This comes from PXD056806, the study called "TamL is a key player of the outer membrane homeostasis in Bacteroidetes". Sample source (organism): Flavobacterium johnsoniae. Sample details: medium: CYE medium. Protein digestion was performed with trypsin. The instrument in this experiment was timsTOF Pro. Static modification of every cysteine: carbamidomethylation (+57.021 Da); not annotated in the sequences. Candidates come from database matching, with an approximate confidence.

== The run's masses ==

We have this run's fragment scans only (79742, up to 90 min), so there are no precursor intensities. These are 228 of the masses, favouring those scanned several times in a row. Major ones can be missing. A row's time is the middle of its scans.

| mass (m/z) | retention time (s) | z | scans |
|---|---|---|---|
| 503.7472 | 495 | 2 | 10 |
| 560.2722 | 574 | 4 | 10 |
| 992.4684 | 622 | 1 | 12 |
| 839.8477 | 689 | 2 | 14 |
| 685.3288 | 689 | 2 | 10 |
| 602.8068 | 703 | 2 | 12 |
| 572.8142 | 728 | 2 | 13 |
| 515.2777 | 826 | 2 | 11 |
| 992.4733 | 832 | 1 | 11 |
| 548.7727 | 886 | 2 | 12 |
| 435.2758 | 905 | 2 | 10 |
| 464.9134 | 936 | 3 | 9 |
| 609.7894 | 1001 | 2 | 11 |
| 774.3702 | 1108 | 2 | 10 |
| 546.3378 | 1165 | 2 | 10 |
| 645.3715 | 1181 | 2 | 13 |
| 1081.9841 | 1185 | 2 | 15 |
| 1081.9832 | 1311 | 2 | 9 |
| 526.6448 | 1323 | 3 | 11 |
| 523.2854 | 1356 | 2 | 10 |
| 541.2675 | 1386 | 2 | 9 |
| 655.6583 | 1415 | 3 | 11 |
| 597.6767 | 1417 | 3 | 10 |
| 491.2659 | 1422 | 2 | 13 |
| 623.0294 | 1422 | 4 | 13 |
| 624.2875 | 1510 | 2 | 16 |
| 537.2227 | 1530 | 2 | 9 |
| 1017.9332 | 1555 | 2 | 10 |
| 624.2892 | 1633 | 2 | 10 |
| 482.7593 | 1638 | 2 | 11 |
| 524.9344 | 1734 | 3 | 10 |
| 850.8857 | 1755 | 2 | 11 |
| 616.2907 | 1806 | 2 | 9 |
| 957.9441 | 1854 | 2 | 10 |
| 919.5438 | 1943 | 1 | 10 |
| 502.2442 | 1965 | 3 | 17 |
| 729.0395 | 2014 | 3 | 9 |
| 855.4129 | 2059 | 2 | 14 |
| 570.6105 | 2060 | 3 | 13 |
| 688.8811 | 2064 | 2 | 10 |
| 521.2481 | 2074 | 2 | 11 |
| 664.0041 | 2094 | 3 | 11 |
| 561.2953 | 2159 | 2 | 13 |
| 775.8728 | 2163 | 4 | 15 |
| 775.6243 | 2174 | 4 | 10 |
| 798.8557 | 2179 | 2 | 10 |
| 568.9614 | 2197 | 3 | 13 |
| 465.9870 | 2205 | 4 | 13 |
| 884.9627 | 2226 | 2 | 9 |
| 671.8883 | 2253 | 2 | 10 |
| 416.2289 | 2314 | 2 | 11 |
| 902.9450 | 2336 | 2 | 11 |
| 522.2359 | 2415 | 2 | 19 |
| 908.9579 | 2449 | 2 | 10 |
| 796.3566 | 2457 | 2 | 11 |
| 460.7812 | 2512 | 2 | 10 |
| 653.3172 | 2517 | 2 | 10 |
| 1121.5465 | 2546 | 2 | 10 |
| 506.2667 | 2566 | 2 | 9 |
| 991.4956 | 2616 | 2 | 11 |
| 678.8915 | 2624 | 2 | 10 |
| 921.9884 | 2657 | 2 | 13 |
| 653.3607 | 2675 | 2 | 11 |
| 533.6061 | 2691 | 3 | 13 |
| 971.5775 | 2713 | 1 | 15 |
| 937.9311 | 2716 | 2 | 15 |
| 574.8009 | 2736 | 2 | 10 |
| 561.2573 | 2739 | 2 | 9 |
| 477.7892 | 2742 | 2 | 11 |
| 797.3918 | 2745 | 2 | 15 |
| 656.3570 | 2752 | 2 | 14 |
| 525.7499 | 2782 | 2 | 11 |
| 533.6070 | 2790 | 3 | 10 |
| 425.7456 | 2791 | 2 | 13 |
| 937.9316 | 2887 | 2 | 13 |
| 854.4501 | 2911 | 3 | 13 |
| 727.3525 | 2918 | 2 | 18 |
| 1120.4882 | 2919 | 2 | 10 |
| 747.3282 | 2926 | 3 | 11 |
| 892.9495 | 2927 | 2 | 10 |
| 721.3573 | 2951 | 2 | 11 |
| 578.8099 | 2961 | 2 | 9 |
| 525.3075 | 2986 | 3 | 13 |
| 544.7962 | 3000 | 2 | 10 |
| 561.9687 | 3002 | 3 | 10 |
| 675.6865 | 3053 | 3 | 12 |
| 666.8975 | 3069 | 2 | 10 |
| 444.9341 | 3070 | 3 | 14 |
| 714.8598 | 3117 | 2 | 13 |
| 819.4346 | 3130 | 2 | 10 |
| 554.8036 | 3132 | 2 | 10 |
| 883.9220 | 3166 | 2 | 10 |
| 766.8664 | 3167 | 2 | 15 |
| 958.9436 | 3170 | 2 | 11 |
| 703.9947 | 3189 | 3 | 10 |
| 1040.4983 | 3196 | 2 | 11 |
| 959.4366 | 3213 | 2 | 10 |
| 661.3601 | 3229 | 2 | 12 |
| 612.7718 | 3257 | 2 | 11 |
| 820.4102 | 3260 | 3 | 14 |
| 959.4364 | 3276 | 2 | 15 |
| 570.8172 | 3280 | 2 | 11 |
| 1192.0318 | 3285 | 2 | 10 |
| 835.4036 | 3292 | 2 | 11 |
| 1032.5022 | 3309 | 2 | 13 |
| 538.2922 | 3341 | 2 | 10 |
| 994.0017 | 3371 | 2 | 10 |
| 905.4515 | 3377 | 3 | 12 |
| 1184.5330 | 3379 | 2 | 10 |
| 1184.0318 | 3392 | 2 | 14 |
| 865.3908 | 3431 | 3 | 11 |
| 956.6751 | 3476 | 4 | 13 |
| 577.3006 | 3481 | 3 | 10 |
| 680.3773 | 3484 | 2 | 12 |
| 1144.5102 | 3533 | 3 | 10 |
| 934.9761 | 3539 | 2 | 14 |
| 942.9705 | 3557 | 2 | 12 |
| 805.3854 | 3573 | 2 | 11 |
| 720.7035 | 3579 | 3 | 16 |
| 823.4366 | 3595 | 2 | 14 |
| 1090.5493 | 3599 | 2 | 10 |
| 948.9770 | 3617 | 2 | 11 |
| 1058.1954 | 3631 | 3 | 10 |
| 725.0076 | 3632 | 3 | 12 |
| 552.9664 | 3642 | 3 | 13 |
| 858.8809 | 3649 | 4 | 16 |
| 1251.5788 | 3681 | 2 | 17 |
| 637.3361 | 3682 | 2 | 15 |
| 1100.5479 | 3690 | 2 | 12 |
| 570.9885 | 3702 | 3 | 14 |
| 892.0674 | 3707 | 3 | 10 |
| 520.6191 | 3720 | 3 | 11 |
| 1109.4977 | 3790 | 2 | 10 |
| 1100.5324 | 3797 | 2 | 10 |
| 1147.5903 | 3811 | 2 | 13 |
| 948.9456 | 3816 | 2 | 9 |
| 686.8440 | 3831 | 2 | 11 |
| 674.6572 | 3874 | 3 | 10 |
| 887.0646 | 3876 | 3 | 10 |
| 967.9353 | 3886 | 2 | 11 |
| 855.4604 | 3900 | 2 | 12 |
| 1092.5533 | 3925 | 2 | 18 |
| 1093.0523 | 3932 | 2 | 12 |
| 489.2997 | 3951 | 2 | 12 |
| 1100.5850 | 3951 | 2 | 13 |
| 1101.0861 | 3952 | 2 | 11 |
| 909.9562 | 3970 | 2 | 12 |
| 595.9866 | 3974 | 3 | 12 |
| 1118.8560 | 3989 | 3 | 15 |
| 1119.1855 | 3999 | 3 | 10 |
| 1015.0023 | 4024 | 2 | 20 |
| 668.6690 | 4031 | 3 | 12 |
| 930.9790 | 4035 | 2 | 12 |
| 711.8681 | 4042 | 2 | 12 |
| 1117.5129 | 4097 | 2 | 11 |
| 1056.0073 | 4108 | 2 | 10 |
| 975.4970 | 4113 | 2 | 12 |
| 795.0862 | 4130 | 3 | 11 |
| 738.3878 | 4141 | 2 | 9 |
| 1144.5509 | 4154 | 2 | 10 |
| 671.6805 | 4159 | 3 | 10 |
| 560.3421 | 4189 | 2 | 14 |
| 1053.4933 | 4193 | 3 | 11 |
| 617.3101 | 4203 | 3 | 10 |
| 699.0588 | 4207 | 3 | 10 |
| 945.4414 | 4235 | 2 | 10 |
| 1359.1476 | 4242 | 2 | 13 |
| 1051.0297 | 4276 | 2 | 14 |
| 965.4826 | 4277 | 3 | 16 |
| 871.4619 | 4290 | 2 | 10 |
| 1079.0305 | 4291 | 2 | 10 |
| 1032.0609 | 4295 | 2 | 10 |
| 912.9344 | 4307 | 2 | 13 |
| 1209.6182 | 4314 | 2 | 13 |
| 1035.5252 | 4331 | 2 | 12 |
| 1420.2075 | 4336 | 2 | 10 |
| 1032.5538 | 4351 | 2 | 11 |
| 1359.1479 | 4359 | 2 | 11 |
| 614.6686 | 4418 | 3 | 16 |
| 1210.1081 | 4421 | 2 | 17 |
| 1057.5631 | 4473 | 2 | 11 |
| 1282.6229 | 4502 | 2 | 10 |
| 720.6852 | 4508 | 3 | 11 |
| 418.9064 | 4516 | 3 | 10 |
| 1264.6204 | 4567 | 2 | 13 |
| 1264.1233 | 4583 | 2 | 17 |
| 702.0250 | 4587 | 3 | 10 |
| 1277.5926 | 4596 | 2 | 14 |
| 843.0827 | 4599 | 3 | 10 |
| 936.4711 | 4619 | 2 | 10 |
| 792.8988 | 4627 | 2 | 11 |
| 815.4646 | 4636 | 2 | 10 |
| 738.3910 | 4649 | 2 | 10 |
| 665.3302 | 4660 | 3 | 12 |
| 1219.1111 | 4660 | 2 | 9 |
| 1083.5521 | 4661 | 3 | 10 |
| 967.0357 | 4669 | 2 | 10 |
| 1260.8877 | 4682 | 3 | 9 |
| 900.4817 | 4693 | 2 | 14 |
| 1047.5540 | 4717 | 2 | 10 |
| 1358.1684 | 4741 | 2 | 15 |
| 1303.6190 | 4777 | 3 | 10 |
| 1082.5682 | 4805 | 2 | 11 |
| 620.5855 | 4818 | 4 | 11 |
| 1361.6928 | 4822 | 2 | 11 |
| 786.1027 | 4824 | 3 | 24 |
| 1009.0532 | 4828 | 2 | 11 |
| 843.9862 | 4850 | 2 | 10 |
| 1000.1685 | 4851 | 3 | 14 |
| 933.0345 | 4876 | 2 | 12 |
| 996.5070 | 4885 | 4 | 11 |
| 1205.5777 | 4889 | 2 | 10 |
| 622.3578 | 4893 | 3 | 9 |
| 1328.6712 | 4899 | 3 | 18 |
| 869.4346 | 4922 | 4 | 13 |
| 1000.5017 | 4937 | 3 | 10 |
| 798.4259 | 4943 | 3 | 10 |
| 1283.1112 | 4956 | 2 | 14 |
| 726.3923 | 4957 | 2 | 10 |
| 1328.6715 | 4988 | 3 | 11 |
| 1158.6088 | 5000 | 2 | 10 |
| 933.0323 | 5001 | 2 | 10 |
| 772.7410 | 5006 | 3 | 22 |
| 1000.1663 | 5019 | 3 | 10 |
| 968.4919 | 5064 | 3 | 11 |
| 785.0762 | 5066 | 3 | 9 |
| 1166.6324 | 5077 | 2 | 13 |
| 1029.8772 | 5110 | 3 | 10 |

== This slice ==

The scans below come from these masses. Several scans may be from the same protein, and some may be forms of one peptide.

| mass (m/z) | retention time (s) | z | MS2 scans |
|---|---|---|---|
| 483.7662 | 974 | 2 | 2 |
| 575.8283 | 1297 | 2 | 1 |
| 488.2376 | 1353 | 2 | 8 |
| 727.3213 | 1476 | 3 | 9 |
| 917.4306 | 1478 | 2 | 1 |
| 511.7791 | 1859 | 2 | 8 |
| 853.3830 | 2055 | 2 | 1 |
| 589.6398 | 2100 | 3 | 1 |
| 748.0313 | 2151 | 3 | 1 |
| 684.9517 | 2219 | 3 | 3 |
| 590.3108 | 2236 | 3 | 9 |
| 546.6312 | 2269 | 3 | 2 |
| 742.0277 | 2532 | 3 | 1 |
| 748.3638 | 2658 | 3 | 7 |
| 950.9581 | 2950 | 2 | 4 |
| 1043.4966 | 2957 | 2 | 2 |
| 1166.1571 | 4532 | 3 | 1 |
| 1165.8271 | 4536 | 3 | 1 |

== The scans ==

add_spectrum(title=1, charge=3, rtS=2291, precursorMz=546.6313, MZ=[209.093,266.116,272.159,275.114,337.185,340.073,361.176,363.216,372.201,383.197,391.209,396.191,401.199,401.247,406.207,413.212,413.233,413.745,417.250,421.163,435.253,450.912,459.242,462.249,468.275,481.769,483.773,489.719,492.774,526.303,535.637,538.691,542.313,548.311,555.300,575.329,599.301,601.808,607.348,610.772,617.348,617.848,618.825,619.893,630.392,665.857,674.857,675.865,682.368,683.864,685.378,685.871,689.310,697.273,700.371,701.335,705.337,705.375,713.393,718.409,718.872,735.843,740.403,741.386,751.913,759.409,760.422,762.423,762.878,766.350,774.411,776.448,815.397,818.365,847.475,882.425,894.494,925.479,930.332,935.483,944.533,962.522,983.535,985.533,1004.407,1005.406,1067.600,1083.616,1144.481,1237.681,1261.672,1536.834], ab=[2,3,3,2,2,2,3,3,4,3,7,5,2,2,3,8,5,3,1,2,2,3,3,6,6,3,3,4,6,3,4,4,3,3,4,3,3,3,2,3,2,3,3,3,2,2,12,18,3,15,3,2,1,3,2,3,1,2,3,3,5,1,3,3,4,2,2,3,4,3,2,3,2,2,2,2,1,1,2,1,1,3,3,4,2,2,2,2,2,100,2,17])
Putative peptide: TGLEPGVHAIHIHEK
Estimated confidence: 0.99
Other possibilities: -
Fragment annotation:
y3 +HEK	413.212
y4 +I	526.303
y6 +IH	776.448
y7 +A	847.475
y8^2 +H	492.774
y9 +V	1083.616
y9^2	542.313
y11 +PG	1237.681
y12^2 +E	683.864
y13^2 +L	740.403
y14 +G	1536.834
b3 +TGL	272.159
b4 +E	401.199
y3-NH3	396.191
y6-NH3	759.409
y8-H2O^2	483.773
y12-H2O^2	674.857
b4-H2O	383.197
internal PGVH	391.209
internal PGVHA	462.249
internal PGVHAI	575.329

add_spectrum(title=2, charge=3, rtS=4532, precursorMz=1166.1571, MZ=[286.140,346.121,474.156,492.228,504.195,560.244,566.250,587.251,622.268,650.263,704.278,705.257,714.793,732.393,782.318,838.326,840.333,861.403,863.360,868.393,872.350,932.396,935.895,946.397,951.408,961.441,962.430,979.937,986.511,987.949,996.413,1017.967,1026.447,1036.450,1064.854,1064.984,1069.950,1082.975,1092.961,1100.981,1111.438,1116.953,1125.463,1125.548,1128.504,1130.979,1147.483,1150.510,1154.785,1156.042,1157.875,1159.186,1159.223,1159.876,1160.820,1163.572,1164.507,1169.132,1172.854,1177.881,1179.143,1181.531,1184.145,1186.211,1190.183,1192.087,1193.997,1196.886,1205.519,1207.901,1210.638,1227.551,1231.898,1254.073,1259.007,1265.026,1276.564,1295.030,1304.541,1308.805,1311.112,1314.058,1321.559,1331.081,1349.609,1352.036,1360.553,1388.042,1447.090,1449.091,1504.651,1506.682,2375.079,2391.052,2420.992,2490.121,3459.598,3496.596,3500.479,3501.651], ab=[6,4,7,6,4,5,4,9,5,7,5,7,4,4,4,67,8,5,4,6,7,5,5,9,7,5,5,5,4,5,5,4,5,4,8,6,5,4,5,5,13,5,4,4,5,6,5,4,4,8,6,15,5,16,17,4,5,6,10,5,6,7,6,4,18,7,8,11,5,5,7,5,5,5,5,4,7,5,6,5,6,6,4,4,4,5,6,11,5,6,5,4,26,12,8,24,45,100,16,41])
Putative peptide: GDIGNFTADANGNGSITFTTDEWCIGCEDETK selected as M+1
Estimated confidence: 0.65
Other possibilities: GDIGNFTADANGN[Deamidated]GSITFTTDEWCIGCEDETK, probability 0.15; GDIGNFTADAN[Deamidated]GNGSITFTTDEWCIGCEDETK, probability 0.10
Fragment annotation (first sequence):
y4	492.228
y7 +GCE	838.326
y8 +I	951.408
y9 +C	1111.438
y14^2	872.350
y16^2 +TF	996.413
y24^2	1360.553
b3 +GDI	286.140
b10	962.430
b14	1304.541
b16 +SI	1504.651
y11-NH3^2	705.257
y22-NH3^2	1259.007
y24-NH3^2	1352.036
b6-NH3	587.251

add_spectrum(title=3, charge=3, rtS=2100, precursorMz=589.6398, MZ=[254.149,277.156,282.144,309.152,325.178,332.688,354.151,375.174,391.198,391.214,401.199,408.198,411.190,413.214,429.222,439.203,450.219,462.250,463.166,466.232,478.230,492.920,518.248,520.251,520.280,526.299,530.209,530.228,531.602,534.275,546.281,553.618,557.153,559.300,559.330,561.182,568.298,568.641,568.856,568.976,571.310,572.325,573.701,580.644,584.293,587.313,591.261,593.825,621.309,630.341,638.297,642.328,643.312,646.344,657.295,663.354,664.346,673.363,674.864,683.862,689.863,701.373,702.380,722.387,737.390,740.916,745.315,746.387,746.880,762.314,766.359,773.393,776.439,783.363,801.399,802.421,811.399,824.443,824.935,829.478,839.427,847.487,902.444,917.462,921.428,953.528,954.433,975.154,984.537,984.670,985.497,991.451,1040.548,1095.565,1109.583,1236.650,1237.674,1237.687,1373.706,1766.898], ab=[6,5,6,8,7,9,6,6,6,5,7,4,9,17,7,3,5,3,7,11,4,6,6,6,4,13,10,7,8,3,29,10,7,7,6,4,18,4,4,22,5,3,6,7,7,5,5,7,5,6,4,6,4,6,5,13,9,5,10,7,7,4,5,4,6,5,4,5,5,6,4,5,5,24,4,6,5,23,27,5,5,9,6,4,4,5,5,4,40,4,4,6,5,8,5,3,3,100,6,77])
Relative to scan 1, this peptide measures about 129.03 Da heavier. Recurring here: scan 1's y3, y4, y6, y7, y11 and y12^2. Moved by the same mass: scan 1's b4 to 530.228 (b5 here).
Putative peptide: M[Oxidation]T[Dehydrated]GLEPGVHAIHIHEK
Estimated confidence: 0.65
Other possibilities: M[Oxidation]TGLE[Dehydrated]PGVHAIHIHEK, probability 0.20
Fragment annotation (first sequence):
y3 +HEK	413.214
y4 +I	526.299
y5 +H	663.354
y6 +I	776.439
y7 +A	847.487
y8 +H	984.537
y11 +PGV	1237.674
y12^2 +E	683.862
b5	530.228
b8 +PGV	783.363
b10 +HA	991.451
b12^2 +IH	621.309
b14^2 +IH	746.387
y5-NH3	646.344
y7-H2O	829.478
y12-H2O^2	674.864
b5-CH4SO	466.232
b11-CH4SO	1040.548
prec	1766.898

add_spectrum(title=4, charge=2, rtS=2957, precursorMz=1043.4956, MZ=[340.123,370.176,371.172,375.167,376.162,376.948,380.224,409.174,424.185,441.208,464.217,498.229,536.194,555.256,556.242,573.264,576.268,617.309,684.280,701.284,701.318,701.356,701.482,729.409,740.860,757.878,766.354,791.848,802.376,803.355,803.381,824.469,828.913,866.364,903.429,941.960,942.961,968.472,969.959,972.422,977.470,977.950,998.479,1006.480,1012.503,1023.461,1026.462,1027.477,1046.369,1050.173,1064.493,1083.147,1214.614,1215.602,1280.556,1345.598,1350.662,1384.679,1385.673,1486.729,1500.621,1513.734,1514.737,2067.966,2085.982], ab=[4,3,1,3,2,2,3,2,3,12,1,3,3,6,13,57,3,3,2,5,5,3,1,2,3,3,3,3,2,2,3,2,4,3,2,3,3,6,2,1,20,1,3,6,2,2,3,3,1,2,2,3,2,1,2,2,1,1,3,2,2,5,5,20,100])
Putative peptide: GLIVHQGTDDFTTQPTGNAGG
Estimated confidence: 0.90
Other possibilities: -
Fragment annotation:
y5	375.167
y7 +PT	573.264
y8 +Q	701.318
y9 +T	802.376
y10 +T	903.429
y13 +DDF	1280.556
b13	1385.673
b14 +Q	1513.734
b18^2	941.960
b19^2 +A	977.470
y7-H2O	555.256
y7-NH3	556.242
y20-NH3^2	1006.480
b19-H2O^2	968.472
internal PTGN	370.176
b14 13C	1514.737

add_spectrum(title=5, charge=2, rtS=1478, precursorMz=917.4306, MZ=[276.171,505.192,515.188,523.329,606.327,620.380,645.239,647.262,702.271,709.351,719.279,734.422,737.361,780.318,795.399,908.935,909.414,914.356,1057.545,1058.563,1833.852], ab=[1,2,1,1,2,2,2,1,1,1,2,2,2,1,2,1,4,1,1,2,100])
Putative peptide: SSADGSSAGGHWNPTFKK
Estimated confidence: 0.90
Other possibilities: -
Fragment annotation:
y4	523.329
y5 +P	620.380
y6 +N	734.422
y8 +HW	1057.545
y14^2	737.361
b6	505.192
b11	914.356
b16^2	780.318
b8-H2O	645.239
b9-H2O	702.271
b14-H2O^2	647.262
prec	1833.852

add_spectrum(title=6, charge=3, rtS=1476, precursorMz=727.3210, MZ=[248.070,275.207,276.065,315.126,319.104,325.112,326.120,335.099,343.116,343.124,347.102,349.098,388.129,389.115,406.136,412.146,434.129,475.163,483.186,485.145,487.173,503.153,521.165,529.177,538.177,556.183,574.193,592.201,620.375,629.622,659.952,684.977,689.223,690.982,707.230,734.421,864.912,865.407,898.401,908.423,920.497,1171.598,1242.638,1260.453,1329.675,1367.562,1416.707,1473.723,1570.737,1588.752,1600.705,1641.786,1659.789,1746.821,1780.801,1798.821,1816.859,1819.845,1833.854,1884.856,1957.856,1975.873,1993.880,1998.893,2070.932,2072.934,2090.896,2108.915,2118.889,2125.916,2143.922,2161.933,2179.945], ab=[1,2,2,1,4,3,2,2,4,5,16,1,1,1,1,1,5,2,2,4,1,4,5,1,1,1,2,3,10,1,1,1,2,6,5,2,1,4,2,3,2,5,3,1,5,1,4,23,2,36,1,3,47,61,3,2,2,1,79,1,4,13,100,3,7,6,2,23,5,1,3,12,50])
Against scan 5, the neutral mass is about 346.09 Da heavier. Shared peaks include that scan's y5 and y6. Shifted by that mass: that scan's b11 to 1260.453 (b14 here).
Putative peptide: ADCSSADGSSAGGHWNPTFKK
Estimated confidence: 0.99
Other possibilities: -
Fragment annotation:
y2 +KK	275.207
y5 +PTF	620.375
y6 +N	734.421
y7 +W	920.497
y10 +GGH	1171.598
y11 +A	1242.638
y12 +S	1329.675
y13 +S	1416.707
y14 +G	1473.723
y15 +D	1588.752
y16 +A	1659.789
y17 +S	1746.821
y18 +S	1833.854
y19 +C	1993.880
y20 +D	2108.915
b3 +ADC	347.102
b4 +S	434.129
b5 +S	521.165
b6 +A	592.201
b7 +D	707.230
b14	1260.453
y15-H2O	1570.737
y16-H2O	1641.786
y17-H2O^2	864.912
y17-NH3^2	865.407
y18-H2O^2	908.423
y19-H2O	1975.873
y20-H2O	2090.896
b5-H2O	503.153
b6-H2O	574.193
b7-H2O	689.223
a3	319.104
a4	406.136
prec	2179.945
internal CS	248.070
internal DC	276.065

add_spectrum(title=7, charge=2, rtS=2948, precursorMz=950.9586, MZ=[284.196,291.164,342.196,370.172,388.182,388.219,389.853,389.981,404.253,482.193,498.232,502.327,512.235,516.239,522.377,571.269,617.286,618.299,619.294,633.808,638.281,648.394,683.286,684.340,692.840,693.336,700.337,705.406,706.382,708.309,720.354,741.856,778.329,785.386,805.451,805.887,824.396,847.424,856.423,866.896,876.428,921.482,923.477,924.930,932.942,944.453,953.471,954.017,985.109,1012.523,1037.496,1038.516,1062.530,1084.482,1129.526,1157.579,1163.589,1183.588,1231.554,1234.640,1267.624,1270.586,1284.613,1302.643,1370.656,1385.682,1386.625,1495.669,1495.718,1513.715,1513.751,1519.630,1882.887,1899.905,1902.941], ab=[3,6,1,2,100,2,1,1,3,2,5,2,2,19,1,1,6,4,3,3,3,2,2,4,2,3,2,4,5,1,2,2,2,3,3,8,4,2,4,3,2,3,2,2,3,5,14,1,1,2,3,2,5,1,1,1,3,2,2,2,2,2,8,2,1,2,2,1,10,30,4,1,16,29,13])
Against scan 4, the neutral mass is about 185.07 Da lighter. Recurring here: scan 4's b13 and b14. Shifted by that mass: scan 4's y7 to 388.182 (y4 here), y8 to 516.239 (y5 here).
Putative peptide: GLIVHQGTDDFTTQPTGN
Estimated confidence: 0.99
Other possibilities: -
Fragment annotation:
y4	388.182
y5 +Q	516.239
y6 +T	617.286
b3 +GLI	284.196
b6 +VHQ	648.394
b7 +G	705.406
b9 +TD	921.482
b11 +DF	1183.588
b12 +T	1284.613
b13 +T	1385.682
b13^2	693.336
b14 +Q	1513.715
b15^2 +P	805.887
b16^2 +T	856.423
y4-H2O	370.172
y5-H2O	498.232
y7-H2O	700.337
b12-H2O^2	633.808
b13-H2O^2	684.340
b14-H2O	1495.718
b16-H2O^2	847.424
b17-NH3^2	876.428

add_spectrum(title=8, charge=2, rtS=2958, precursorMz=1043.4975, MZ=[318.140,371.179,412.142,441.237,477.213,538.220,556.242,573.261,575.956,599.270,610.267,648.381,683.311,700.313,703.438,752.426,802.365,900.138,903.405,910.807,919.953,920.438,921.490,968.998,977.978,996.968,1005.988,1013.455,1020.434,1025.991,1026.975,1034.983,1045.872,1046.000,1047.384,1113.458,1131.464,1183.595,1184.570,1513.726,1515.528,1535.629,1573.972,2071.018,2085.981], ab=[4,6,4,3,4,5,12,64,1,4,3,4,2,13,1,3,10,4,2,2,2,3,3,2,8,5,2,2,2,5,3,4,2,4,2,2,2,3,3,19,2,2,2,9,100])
Same precursor as scan 4 and at about the same time. The peaks in common include that scan's b14, y7 and y9.
Putative peptide: GLIVHQGTDDFTTQPTGNAGG
Estimated confidence: 0.90
Other possibilities: -
Fragment annotation:
y4	318.140
y7 +PTG	573.261
y9 +TQ	802.365
y10 +T	903.405
b6	648.381
b9 +GTD	921.490
b11 +DF	1183.595
b14 +TTQ	1513.726
b20^2	1005.988
y7-NH3	556.242
y8-H2O	683.311
b20-H2O^2	996.968
prec-NH3^2	1034.983
prec	2085.981

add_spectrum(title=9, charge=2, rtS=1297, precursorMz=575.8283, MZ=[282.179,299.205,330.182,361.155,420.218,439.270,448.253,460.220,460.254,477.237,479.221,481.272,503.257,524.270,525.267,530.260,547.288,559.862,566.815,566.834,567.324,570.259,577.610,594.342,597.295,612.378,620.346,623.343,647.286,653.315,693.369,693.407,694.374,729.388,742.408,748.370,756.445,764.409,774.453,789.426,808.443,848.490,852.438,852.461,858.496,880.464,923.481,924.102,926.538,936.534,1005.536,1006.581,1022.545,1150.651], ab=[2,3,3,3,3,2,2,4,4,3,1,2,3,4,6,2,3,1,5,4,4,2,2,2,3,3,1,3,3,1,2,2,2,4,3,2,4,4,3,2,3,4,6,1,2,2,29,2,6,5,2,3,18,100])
Putative peptide: KVAGTAVFTEK
Estimated confidence: 0.99
Other possibilities: -
Fragment annotation:
y4	524.270
y5 +V	623.343
y6 +A	694.374
y8 +GT	852.438
y9 +A	923.481
y10 +V	1022.545
b3 +KVA	299.205
b8	774.453
y10-NH3	1005.536
y10-NH3^2	503.257
b3-NH3	282.179
b5-H2O	439.270
b8-H2O	756.445
prec-H2O^2	566.815
prec-NH3^2	567.324

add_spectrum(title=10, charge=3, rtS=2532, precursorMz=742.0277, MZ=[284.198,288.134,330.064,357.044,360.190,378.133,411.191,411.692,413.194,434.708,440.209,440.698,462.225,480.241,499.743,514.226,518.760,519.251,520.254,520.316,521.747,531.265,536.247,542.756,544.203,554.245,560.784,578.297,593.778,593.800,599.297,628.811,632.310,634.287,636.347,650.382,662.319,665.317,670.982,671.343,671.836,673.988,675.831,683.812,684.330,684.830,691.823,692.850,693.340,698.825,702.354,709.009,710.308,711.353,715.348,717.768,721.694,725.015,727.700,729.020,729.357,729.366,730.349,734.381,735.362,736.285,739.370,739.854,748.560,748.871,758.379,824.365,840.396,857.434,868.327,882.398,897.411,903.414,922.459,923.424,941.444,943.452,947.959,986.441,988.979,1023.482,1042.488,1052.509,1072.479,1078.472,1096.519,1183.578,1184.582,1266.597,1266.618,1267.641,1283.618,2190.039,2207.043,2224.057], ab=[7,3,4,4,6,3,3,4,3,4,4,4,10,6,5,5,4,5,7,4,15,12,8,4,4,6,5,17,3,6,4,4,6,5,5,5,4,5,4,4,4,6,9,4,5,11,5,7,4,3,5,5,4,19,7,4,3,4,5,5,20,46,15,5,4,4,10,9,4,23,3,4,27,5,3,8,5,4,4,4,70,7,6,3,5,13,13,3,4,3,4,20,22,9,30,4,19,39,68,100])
Putative peptide: GLIVHQGTDDFTT[Dehydrated]QPTGNAGGR
Estimated confidence: 0.25
Other possibilities: GLIVHQGTDDFT[Dehydrated]TQPTGNAGGR, probability 0.15
Fragment annotation (first sequence):
y6	531.265
y7 +T	632.310
y8 +P	729.366
y9 +Q	857.434
b3 +GLI	284.198
b5 +VH	520.316
b10^2	518.760
b11 +F	1183.578
b13^2 +TT[Dehydrated]	684.330
y8-H2O	711.353
y9-NH3	840.396
y10-H2O	922.459
y10-NH3	923.424
y10-NH3^2	462.225
y11-H2O	1023.482
b12-H2O	1266.618
b13-NH3^2	675.831
b14-H2O^2	739.370
b14-NH3^2	739.854
internal DDF	378.133
b11 13C	1184.582

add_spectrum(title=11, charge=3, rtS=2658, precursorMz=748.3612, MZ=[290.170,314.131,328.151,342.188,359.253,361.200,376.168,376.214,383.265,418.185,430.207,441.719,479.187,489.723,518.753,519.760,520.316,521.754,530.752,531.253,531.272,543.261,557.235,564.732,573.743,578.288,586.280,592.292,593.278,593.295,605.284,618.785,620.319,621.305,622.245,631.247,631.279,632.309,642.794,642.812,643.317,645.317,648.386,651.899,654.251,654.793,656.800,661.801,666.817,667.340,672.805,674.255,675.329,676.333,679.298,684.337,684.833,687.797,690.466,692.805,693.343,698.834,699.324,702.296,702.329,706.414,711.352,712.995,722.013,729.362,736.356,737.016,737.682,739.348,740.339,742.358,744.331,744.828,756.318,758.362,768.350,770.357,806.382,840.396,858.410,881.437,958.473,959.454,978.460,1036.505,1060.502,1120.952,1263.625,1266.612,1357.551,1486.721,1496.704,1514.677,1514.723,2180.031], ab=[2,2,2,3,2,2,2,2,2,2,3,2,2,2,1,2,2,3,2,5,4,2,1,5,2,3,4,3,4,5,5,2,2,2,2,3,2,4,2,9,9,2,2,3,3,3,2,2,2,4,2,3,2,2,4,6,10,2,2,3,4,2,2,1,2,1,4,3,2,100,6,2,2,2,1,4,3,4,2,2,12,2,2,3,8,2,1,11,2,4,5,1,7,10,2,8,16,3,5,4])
Against scan 8, this peptide measures about 157.08 Da heavier. The peaks in common include that scan's b6. Moved by the same mass: that scan's y9 to 959.454 (y10 here), y10 to 1060.502 (y11 here).
Putative peptide: GLIVHQGTDDFTTQ[Deamidated]PTGNAGGR
Estimated confidence: 0.99
Other possibilities: -
Fragment annotation:
y6	531.272
y7 +T	632.309
y8 +P	729.362
y9 +Q[Deamidated]	858.410
y10 +T	959.454
y11 +T	1060.502
y11^2	530.752
y13^2 +DF	661.801
b4	383.265
b5 +H	520.316
b6 +Q	648.386
b10	1036.505
b10^2	518.753
b11^2 +F	592.292
b12^2 +T	642.812
b13^2 +T	693.343
b14 +Q[Deamidated]	1514.723
b15^2 +P	806.382
y4-H2O	342.188
y8-H2O	711.352
y9-H2O	840.396
y11-H2O^2	521.754
b12-H2O	1266.612
b13-H2O^2	684.337
b13-NH3^2	684.833
b14-H2O	1496.704
a14	1486.721
prec-H2O^3	742.358
internal TQ[Deamidated]P	328.151
b12^2 13C	643.317

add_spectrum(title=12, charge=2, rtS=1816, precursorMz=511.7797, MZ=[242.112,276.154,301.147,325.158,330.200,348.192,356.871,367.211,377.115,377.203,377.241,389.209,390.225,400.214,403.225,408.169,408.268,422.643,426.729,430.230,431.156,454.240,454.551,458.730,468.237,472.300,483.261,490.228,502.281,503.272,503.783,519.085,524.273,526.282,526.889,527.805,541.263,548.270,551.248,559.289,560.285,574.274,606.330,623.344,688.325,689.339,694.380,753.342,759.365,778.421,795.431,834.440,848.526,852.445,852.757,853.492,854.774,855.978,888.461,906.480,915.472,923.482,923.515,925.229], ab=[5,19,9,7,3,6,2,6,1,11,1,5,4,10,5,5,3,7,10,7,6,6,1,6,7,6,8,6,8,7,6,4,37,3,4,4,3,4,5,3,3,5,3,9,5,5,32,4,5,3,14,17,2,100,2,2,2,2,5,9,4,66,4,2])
Compared with scan 9, the neutral mass is about 128.10 Da lighter. Recurring here: scan 9's y4, y5, y6, y8 and y9.
Putative peptide: VAGTAVFTEK
Estimated confidence: 0.99
Other possibilities: -
Fragment annotation:
y2 +EK	276.154
y3 +T	377.203
y4 +F	524.273
y5 +V	623.344
y6 +A	694.380
y7 +T	795.431
y8 +G	852.445
y8^2	426.729
y9 +A	923.482
b5	400.214
y7-H2O^2	389.209
y8-H2O	834.440
prec-NH3^2	503.272
internal VFT	348.192

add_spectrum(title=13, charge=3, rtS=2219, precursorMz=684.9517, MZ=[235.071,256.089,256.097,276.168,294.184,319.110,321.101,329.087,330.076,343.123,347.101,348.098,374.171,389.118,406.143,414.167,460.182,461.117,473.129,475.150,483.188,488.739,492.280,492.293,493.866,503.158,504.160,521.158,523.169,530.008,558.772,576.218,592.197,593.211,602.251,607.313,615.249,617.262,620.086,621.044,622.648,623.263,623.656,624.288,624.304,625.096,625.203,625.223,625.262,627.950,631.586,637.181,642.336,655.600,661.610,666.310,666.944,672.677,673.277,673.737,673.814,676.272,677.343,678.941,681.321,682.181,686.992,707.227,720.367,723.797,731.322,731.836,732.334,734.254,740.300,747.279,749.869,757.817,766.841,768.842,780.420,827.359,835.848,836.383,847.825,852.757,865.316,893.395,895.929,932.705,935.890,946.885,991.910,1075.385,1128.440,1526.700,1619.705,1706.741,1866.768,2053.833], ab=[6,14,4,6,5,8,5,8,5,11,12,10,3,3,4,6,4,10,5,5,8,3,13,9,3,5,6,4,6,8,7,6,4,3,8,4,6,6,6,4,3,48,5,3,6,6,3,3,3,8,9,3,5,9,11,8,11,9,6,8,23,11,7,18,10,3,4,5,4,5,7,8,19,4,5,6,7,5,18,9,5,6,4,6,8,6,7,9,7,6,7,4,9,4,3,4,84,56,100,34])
Compared with scan 6, the neutral mass is about 127.11 Da lighter. Shared peaks include that scan's b3, b6 and b7. Moved by the same mass: that scan's y6 to 607.313 (y5 here), y17 to 1619.705 (y16 here), y18 to 1706.741 (y17 here), y19 to 1866.768 (y18 here).
Putative peptide: ADCSSADGSSAGGHWN[Deamidated]PTFK
Estimated confidence: 0.90
Other possibilities: -
Fragment annotation:
y2 +FK	294.184
y4 +PT	492.280
y5 +N[Deamidated]	607.313
y13^2	673.814
y14^2 +D	731.322
y15^2 +A	766.841
y16 +S	1619.705
y17 +S	1706.741
y18 +C	1866.768
b3 +ADC	347.101
b6 +SSA	592.197
b7 +D	707.227
y2-H2O	276.168
b3-H2O	329.087
b5-H2O	503.158
a3	319.110
prec-H2O^3	678.941

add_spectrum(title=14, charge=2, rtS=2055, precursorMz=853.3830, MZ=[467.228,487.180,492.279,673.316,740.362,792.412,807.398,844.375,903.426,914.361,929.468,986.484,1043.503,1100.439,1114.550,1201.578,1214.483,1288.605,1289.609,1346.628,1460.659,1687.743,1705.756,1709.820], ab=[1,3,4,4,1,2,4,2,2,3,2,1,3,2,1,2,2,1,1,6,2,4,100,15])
Compared with scan 5, this peptide measures about 128.10 Da lighter. The peaks in common include scan 5's b11. Shifted by that mass, divided by the ion's charge: scan 5's y5 to 492.279 (y4 here), y8 to 929.468 (y7 here), y14^2 to 673.316 (y13^2 here).
Putative peptide: SSADGSSAGGHWNPTFK
Estimated confidence: 0.99
Other possibilities: -
Fragment annotation:
y4	492.279
y6 +WN	792.412
y7 +H	929.468
y8 +G	986.484
y9 +G	1043.503
y10 +A	1114.550
y11 +S	1201.578
y12 +S	1288.605
y13^2 +G	673.316
y14 +D	1460.659
b11	914.361
b12 +W	1100.439
b13 +N	1214.483
b6-H2O	487.180
prec-H2O^2	844.375
prec	1705.756
y12 13C	1289.609

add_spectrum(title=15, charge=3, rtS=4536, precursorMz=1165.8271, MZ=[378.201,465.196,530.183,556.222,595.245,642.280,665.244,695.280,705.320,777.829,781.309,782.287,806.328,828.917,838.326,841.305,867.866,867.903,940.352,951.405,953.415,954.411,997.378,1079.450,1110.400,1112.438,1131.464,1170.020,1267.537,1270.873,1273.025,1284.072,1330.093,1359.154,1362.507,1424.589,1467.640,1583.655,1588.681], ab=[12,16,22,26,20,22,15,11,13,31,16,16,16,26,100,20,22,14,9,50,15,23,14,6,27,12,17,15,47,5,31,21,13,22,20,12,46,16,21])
Putative peptide: GDIGNFTADANGNGSITFTTDEWCIGCEDETK
Estimated confidence: 0.60
Other possibilities: -
Fragment annotation:
y6	781.309
y7 +G	838.326
y8 +I	951.405
y9^2 +C	556.222
y22^2	1267.537
b7	705.320
b17-NH3	1588.681
internal FTTD	465.196

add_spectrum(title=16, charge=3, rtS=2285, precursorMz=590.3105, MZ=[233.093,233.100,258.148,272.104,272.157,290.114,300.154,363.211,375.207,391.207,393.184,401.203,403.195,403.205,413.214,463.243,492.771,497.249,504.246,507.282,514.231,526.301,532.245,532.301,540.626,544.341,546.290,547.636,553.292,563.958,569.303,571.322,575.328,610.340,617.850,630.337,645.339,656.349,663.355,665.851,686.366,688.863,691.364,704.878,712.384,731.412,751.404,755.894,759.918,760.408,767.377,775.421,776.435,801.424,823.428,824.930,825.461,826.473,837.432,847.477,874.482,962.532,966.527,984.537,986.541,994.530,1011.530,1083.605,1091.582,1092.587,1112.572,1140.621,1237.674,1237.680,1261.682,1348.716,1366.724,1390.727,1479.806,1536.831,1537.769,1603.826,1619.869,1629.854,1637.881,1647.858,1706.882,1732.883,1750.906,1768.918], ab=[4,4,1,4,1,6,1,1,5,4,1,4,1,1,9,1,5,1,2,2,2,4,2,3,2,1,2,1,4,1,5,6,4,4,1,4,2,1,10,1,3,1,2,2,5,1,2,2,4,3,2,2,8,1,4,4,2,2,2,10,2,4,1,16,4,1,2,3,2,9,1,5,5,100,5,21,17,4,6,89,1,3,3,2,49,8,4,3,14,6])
Relative to scan 1, this peptide measures about 131.04 Da heavier. Recurring here: that scan's y3, y4, y6, y7, y8^2, y9, y11 and y14. Shifted by that mass: that scan's b3 to 403.205 (b4 here), b4 to 532.245 (b5 here).
Putative peptide: MTGLEPGVHAIHIHEK
Estimated confidence: 0.99
Other possibilities: -
Fragment annotation:
y3 +HEK	413.214
y4 +I	526.301
y5 +H	663.355
y6 +I	776.435
y7 +A	847.477
y8 +H	984.537
y8^2	492.771
y9 +V	1083.605
y10 +G	1140.621
y11 +P	1237.680
y12 +E	1366.724
y13 +L	1479.806
y14 +G	1536.831
y15 +T	1637.881
b2 +MT	233.093
b3 +G	290.114
b4 +L	403.205
b5 +E	532.245
b10^2	497.249
y2-H2O	258.148
y5-H2O	645.339
y8-H2O	966.527
y11-H2O^2	610.340
y12-H2O	1348.716
y13-H2O^2	731.412
y14-H2O^2	759.918
y14-NH3^2	760.408
y15-H2O	1619.869
b3-H2O	272.104
b5-H2O	514.231
b8-H2O	767.377
a4	375.207
a5	504.246
prec	1768.918
internal GLE	300.154
internal PGVH	391.207
internal TGLE	401.203
internal PGVHAI	575.328

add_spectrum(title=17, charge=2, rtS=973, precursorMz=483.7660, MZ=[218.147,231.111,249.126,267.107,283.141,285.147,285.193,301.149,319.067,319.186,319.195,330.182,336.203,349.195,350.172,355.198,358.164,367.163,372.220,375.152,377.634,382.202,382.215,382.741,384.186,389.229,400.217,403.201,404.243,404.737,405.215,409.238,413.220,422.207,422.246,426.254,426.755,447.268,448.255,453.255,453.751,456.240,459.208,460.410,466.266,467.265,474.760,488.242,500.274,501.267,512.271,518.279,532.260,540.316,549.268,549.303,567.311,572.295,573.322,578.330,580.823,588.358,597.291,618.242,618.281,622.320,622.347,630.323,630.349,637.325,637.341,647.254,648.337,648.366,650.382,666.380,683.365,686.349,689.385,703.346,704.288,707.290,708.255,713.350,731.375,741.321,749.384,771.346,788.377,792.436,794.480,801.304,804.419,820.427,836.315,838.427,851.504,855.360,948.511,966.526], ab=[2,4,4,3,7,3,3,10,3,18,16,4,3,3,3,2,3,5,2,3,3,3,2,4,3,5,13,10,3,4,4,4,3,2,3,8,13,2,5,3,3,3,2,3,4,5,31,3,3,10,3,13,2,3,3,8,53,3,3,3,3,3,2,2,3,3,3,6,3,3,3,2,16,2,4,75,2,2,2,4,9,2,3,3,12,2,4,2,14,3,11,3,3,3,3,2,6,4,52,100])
Putative peptide: N[Deamidated]GKVTFTAK
Estimated confidence: 0.99
Other possibilities: -
Fragment annotation:
y2 +AK	218.147
y3 +T	319.195
y4 +F	466.266
y5 +T	567.311
y6 +V	666.380
y7 +K	794.480
y8 +G	851.504
y8^2	426.254
b3 +N[Deamidated]GK	301.149
b4 +V	400.217
b5 +T	501.267
b6 +F	648.337
b7 +T	749.384
b8 +A	820.427
y4-H2O	448.255
y5-H2O	549.303
y6-H2O	648.366
y7-NH3^2	389.229
b3-H2O	283.141
b4-H2O	382.202
b6-H2O	630.323
b7-H2O	731.375
prec-H2O^2	474.760
prec	966.526
internal TF-H2O	231.111
internal TF	249.126
internal GKV	285.193
internal TFT	350.172

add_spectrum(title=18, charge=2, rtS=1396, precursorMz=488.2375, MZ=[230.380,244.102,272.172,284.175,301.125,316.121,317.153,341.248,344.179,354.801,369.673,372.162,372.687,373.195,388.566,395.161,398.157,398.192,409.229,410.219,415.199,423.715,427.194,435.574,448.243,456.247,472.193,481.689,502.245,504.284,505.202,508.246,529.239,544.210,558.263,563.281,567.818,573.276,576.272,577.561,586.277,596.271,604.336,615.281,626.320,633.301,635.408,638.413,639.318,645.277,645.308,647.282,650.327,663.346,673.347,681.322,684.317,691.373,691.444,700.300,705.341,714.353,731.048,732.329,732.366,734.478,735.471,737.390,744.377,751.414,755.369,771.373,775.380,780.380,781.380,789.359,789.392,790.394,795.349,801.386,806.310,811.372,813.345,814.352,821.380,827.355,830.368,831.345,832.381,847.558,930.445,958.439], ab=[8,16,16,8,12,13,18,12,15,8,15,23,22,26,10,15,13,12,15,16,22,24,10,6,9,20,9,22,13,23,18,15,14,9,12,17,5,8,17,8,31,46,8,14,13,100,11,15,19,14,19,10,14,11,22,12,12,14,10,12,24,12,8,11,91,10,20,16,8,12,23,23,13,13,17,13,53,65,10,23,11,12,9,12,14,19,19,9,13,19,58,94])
Putative peptide: WGVGEYHK
Estimated confidence: 0.99
Other possibilities: -
Fragment annotation:
y2 +HK	284.175
y4 +EY	576.272
y5 +G	633.301
y5^2	317.153
y6 +V	732.366
y7 +G	789.392
b5	529.239
y4-H2O	558.263
y5-H2O	615.281
y6-H2O	714.353
y7-H2O	771.373

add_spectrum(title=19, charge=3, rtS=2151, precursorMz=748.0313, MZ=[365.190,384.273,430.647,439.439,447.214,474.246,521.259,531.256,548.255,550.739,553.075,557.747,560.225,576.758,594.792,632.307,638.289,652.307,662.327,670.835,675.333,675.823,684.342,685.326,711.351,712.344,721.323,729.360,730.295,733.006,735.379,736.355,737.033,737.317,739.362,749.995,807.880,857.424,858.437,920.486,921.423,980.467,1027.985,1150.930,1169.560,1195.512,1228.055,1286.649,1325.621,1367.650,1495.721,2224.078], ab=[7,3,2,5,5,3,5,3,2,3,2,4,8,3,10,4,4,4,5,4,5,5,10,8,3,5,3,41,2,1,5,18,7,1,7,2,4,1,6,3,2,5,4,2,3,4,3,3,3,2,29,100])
Against scan 11, this peptide measures about 0.99 Da lighter. Shared peaks include scan 11's y7 and y8. Shifted by that mass: that scan's y9 to 857.424.
Putative peptide: GLIVHQGTDDFTTQPTGNAGGR
Estimated confidence: 0.60
Other possibilities: -
Fragment annotation:
y5	474.246
y6 +G	531.256
y7 +T	632.307
y8 +P	729.360
y8^2	365.190
y9 +Q	857.424
y8-H2O	711.351
y8-NH3	712.344
y11-H2O^2	521.259
y12-H2O^2	594.792
y13-H2O^2	652.307
y18-H2O^2	921.423
y20-NH3^2	1027.985
b13-H2O	1367.650
b13-H2O^2	684.342
b14-H2O	1495.721

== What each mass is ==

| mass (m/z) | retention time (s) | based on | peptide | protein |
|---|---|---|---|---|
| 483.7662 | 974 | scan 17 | N[Deamidated]GKVTFTAK | Superoxide dismutase [Cu-Zn] (A0A1M6XA51) |
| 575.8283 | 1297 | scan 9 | KVAGTAVFTEK | Superoxide dismutase [Cu-Zn] (A0A1M6XA51) |
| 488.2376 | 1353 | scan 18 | WGVGEYHK | Superoxide dismutase [Cu-Zn] (A0A1M6XA51) |
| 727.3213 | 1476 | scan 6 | ADCSSADGSSAGGHWNPTFKK | Superoxide dismutase [Cu-Zn] (A0A1M6XA51) |
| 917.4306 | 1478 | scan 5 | SSADGSSAGGHWNPTFKK | Superoxide dismutase [Cu-Zn] (A0A1M6XA51) |
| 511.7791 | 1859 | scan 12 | VAGTAVFTEK | Superoxide dismutase [Cu-Zn] (A0A1M6XA51) |
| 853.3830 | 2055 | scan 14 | SSADGSSAGGHWNPTFK | Superoxide dismutase [Cu-Zn] (A0A1M6XA51) |
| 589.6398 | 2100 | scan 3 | M[Oxidation]T[Dehydrated]GLEPGVHAIHIHEK (site uncertain) | Superoxide dismutase [Cu-Zn] (A0A1M6XA51) |
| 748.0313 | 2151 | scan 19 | GLIVHQGTDDFTTQPTGNAGGR (uncertain) | Superoxide dismutase [Cu-Zn] (A0A1M6XA51), if the peptide is right |
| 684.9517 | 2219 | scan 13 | ADCSSADGSSAGGHWN[Deamidated]PTFK | Superoxide dismutase [Cu-Zn] (A0A1M6XA51) |
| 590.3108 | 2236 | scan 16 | MTGLEPGVHAIHIHEK | Superoxide dismutase [Cu-Zn] (A0A1M6XA51) |
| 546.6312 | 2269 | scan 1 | TGLEPGVHAIHIHEK | Superoxide dismutase [Cu-Zn] (A0A1M6XA51) |
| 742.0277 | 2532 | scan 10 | GLIVHQGTDDFTT[Dehydrated]QPTGNAGGR (only a guess) | Superoxide dismutase [Cu-Zn] (A0A1M6XA51), if the peptide is right |
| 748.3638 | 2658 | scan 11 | GLIVHQGTDDFTTQ[Deamidated]PTGNAGGR | Superoxide dismutase [Cu-Zn] (A0A1M6XA51) |
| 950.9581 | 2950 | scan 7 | GLIVHQGTDDFTTQPTGN | Superoxide dismutase [Cu-Zn] (A0A1M6XA51) |
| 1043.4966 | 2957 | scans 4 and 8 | GLIVHQGTDDFTTQPTGNAGG | Superoxide dismutase [Cu-Zn] (A0A1M6XA51) |
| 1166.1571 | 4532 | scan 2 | GDIGNFTADANGNGSITFTTDEWCIGCEDETK selected as M+1 (uncertain) | Superoxide dismutase [Cu-Zn] (A0A1M6XA51) |
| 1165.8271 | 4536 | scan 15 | GDIGNFTADANGNGSITFTTDEWCIGCEDETK (uncertain) | Superoxide dismutase [Cu-Zn] (A0A1M6XA51), if the peptide is right |

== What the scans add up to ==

- Scans 1, 2, 3, 4, 5, 6, 7, 8, 9, 11, 12, 13, 14, 16, 17 and 18: 14 peptides of Superoxide dismutase [Cu-Zn] (SAMN05444388_102317, A0A1M6XA51). These scans cover residues 41-97, 101-140 and 146-167 of its 175 residues. Scans 10, 15 and 19 may belong here too.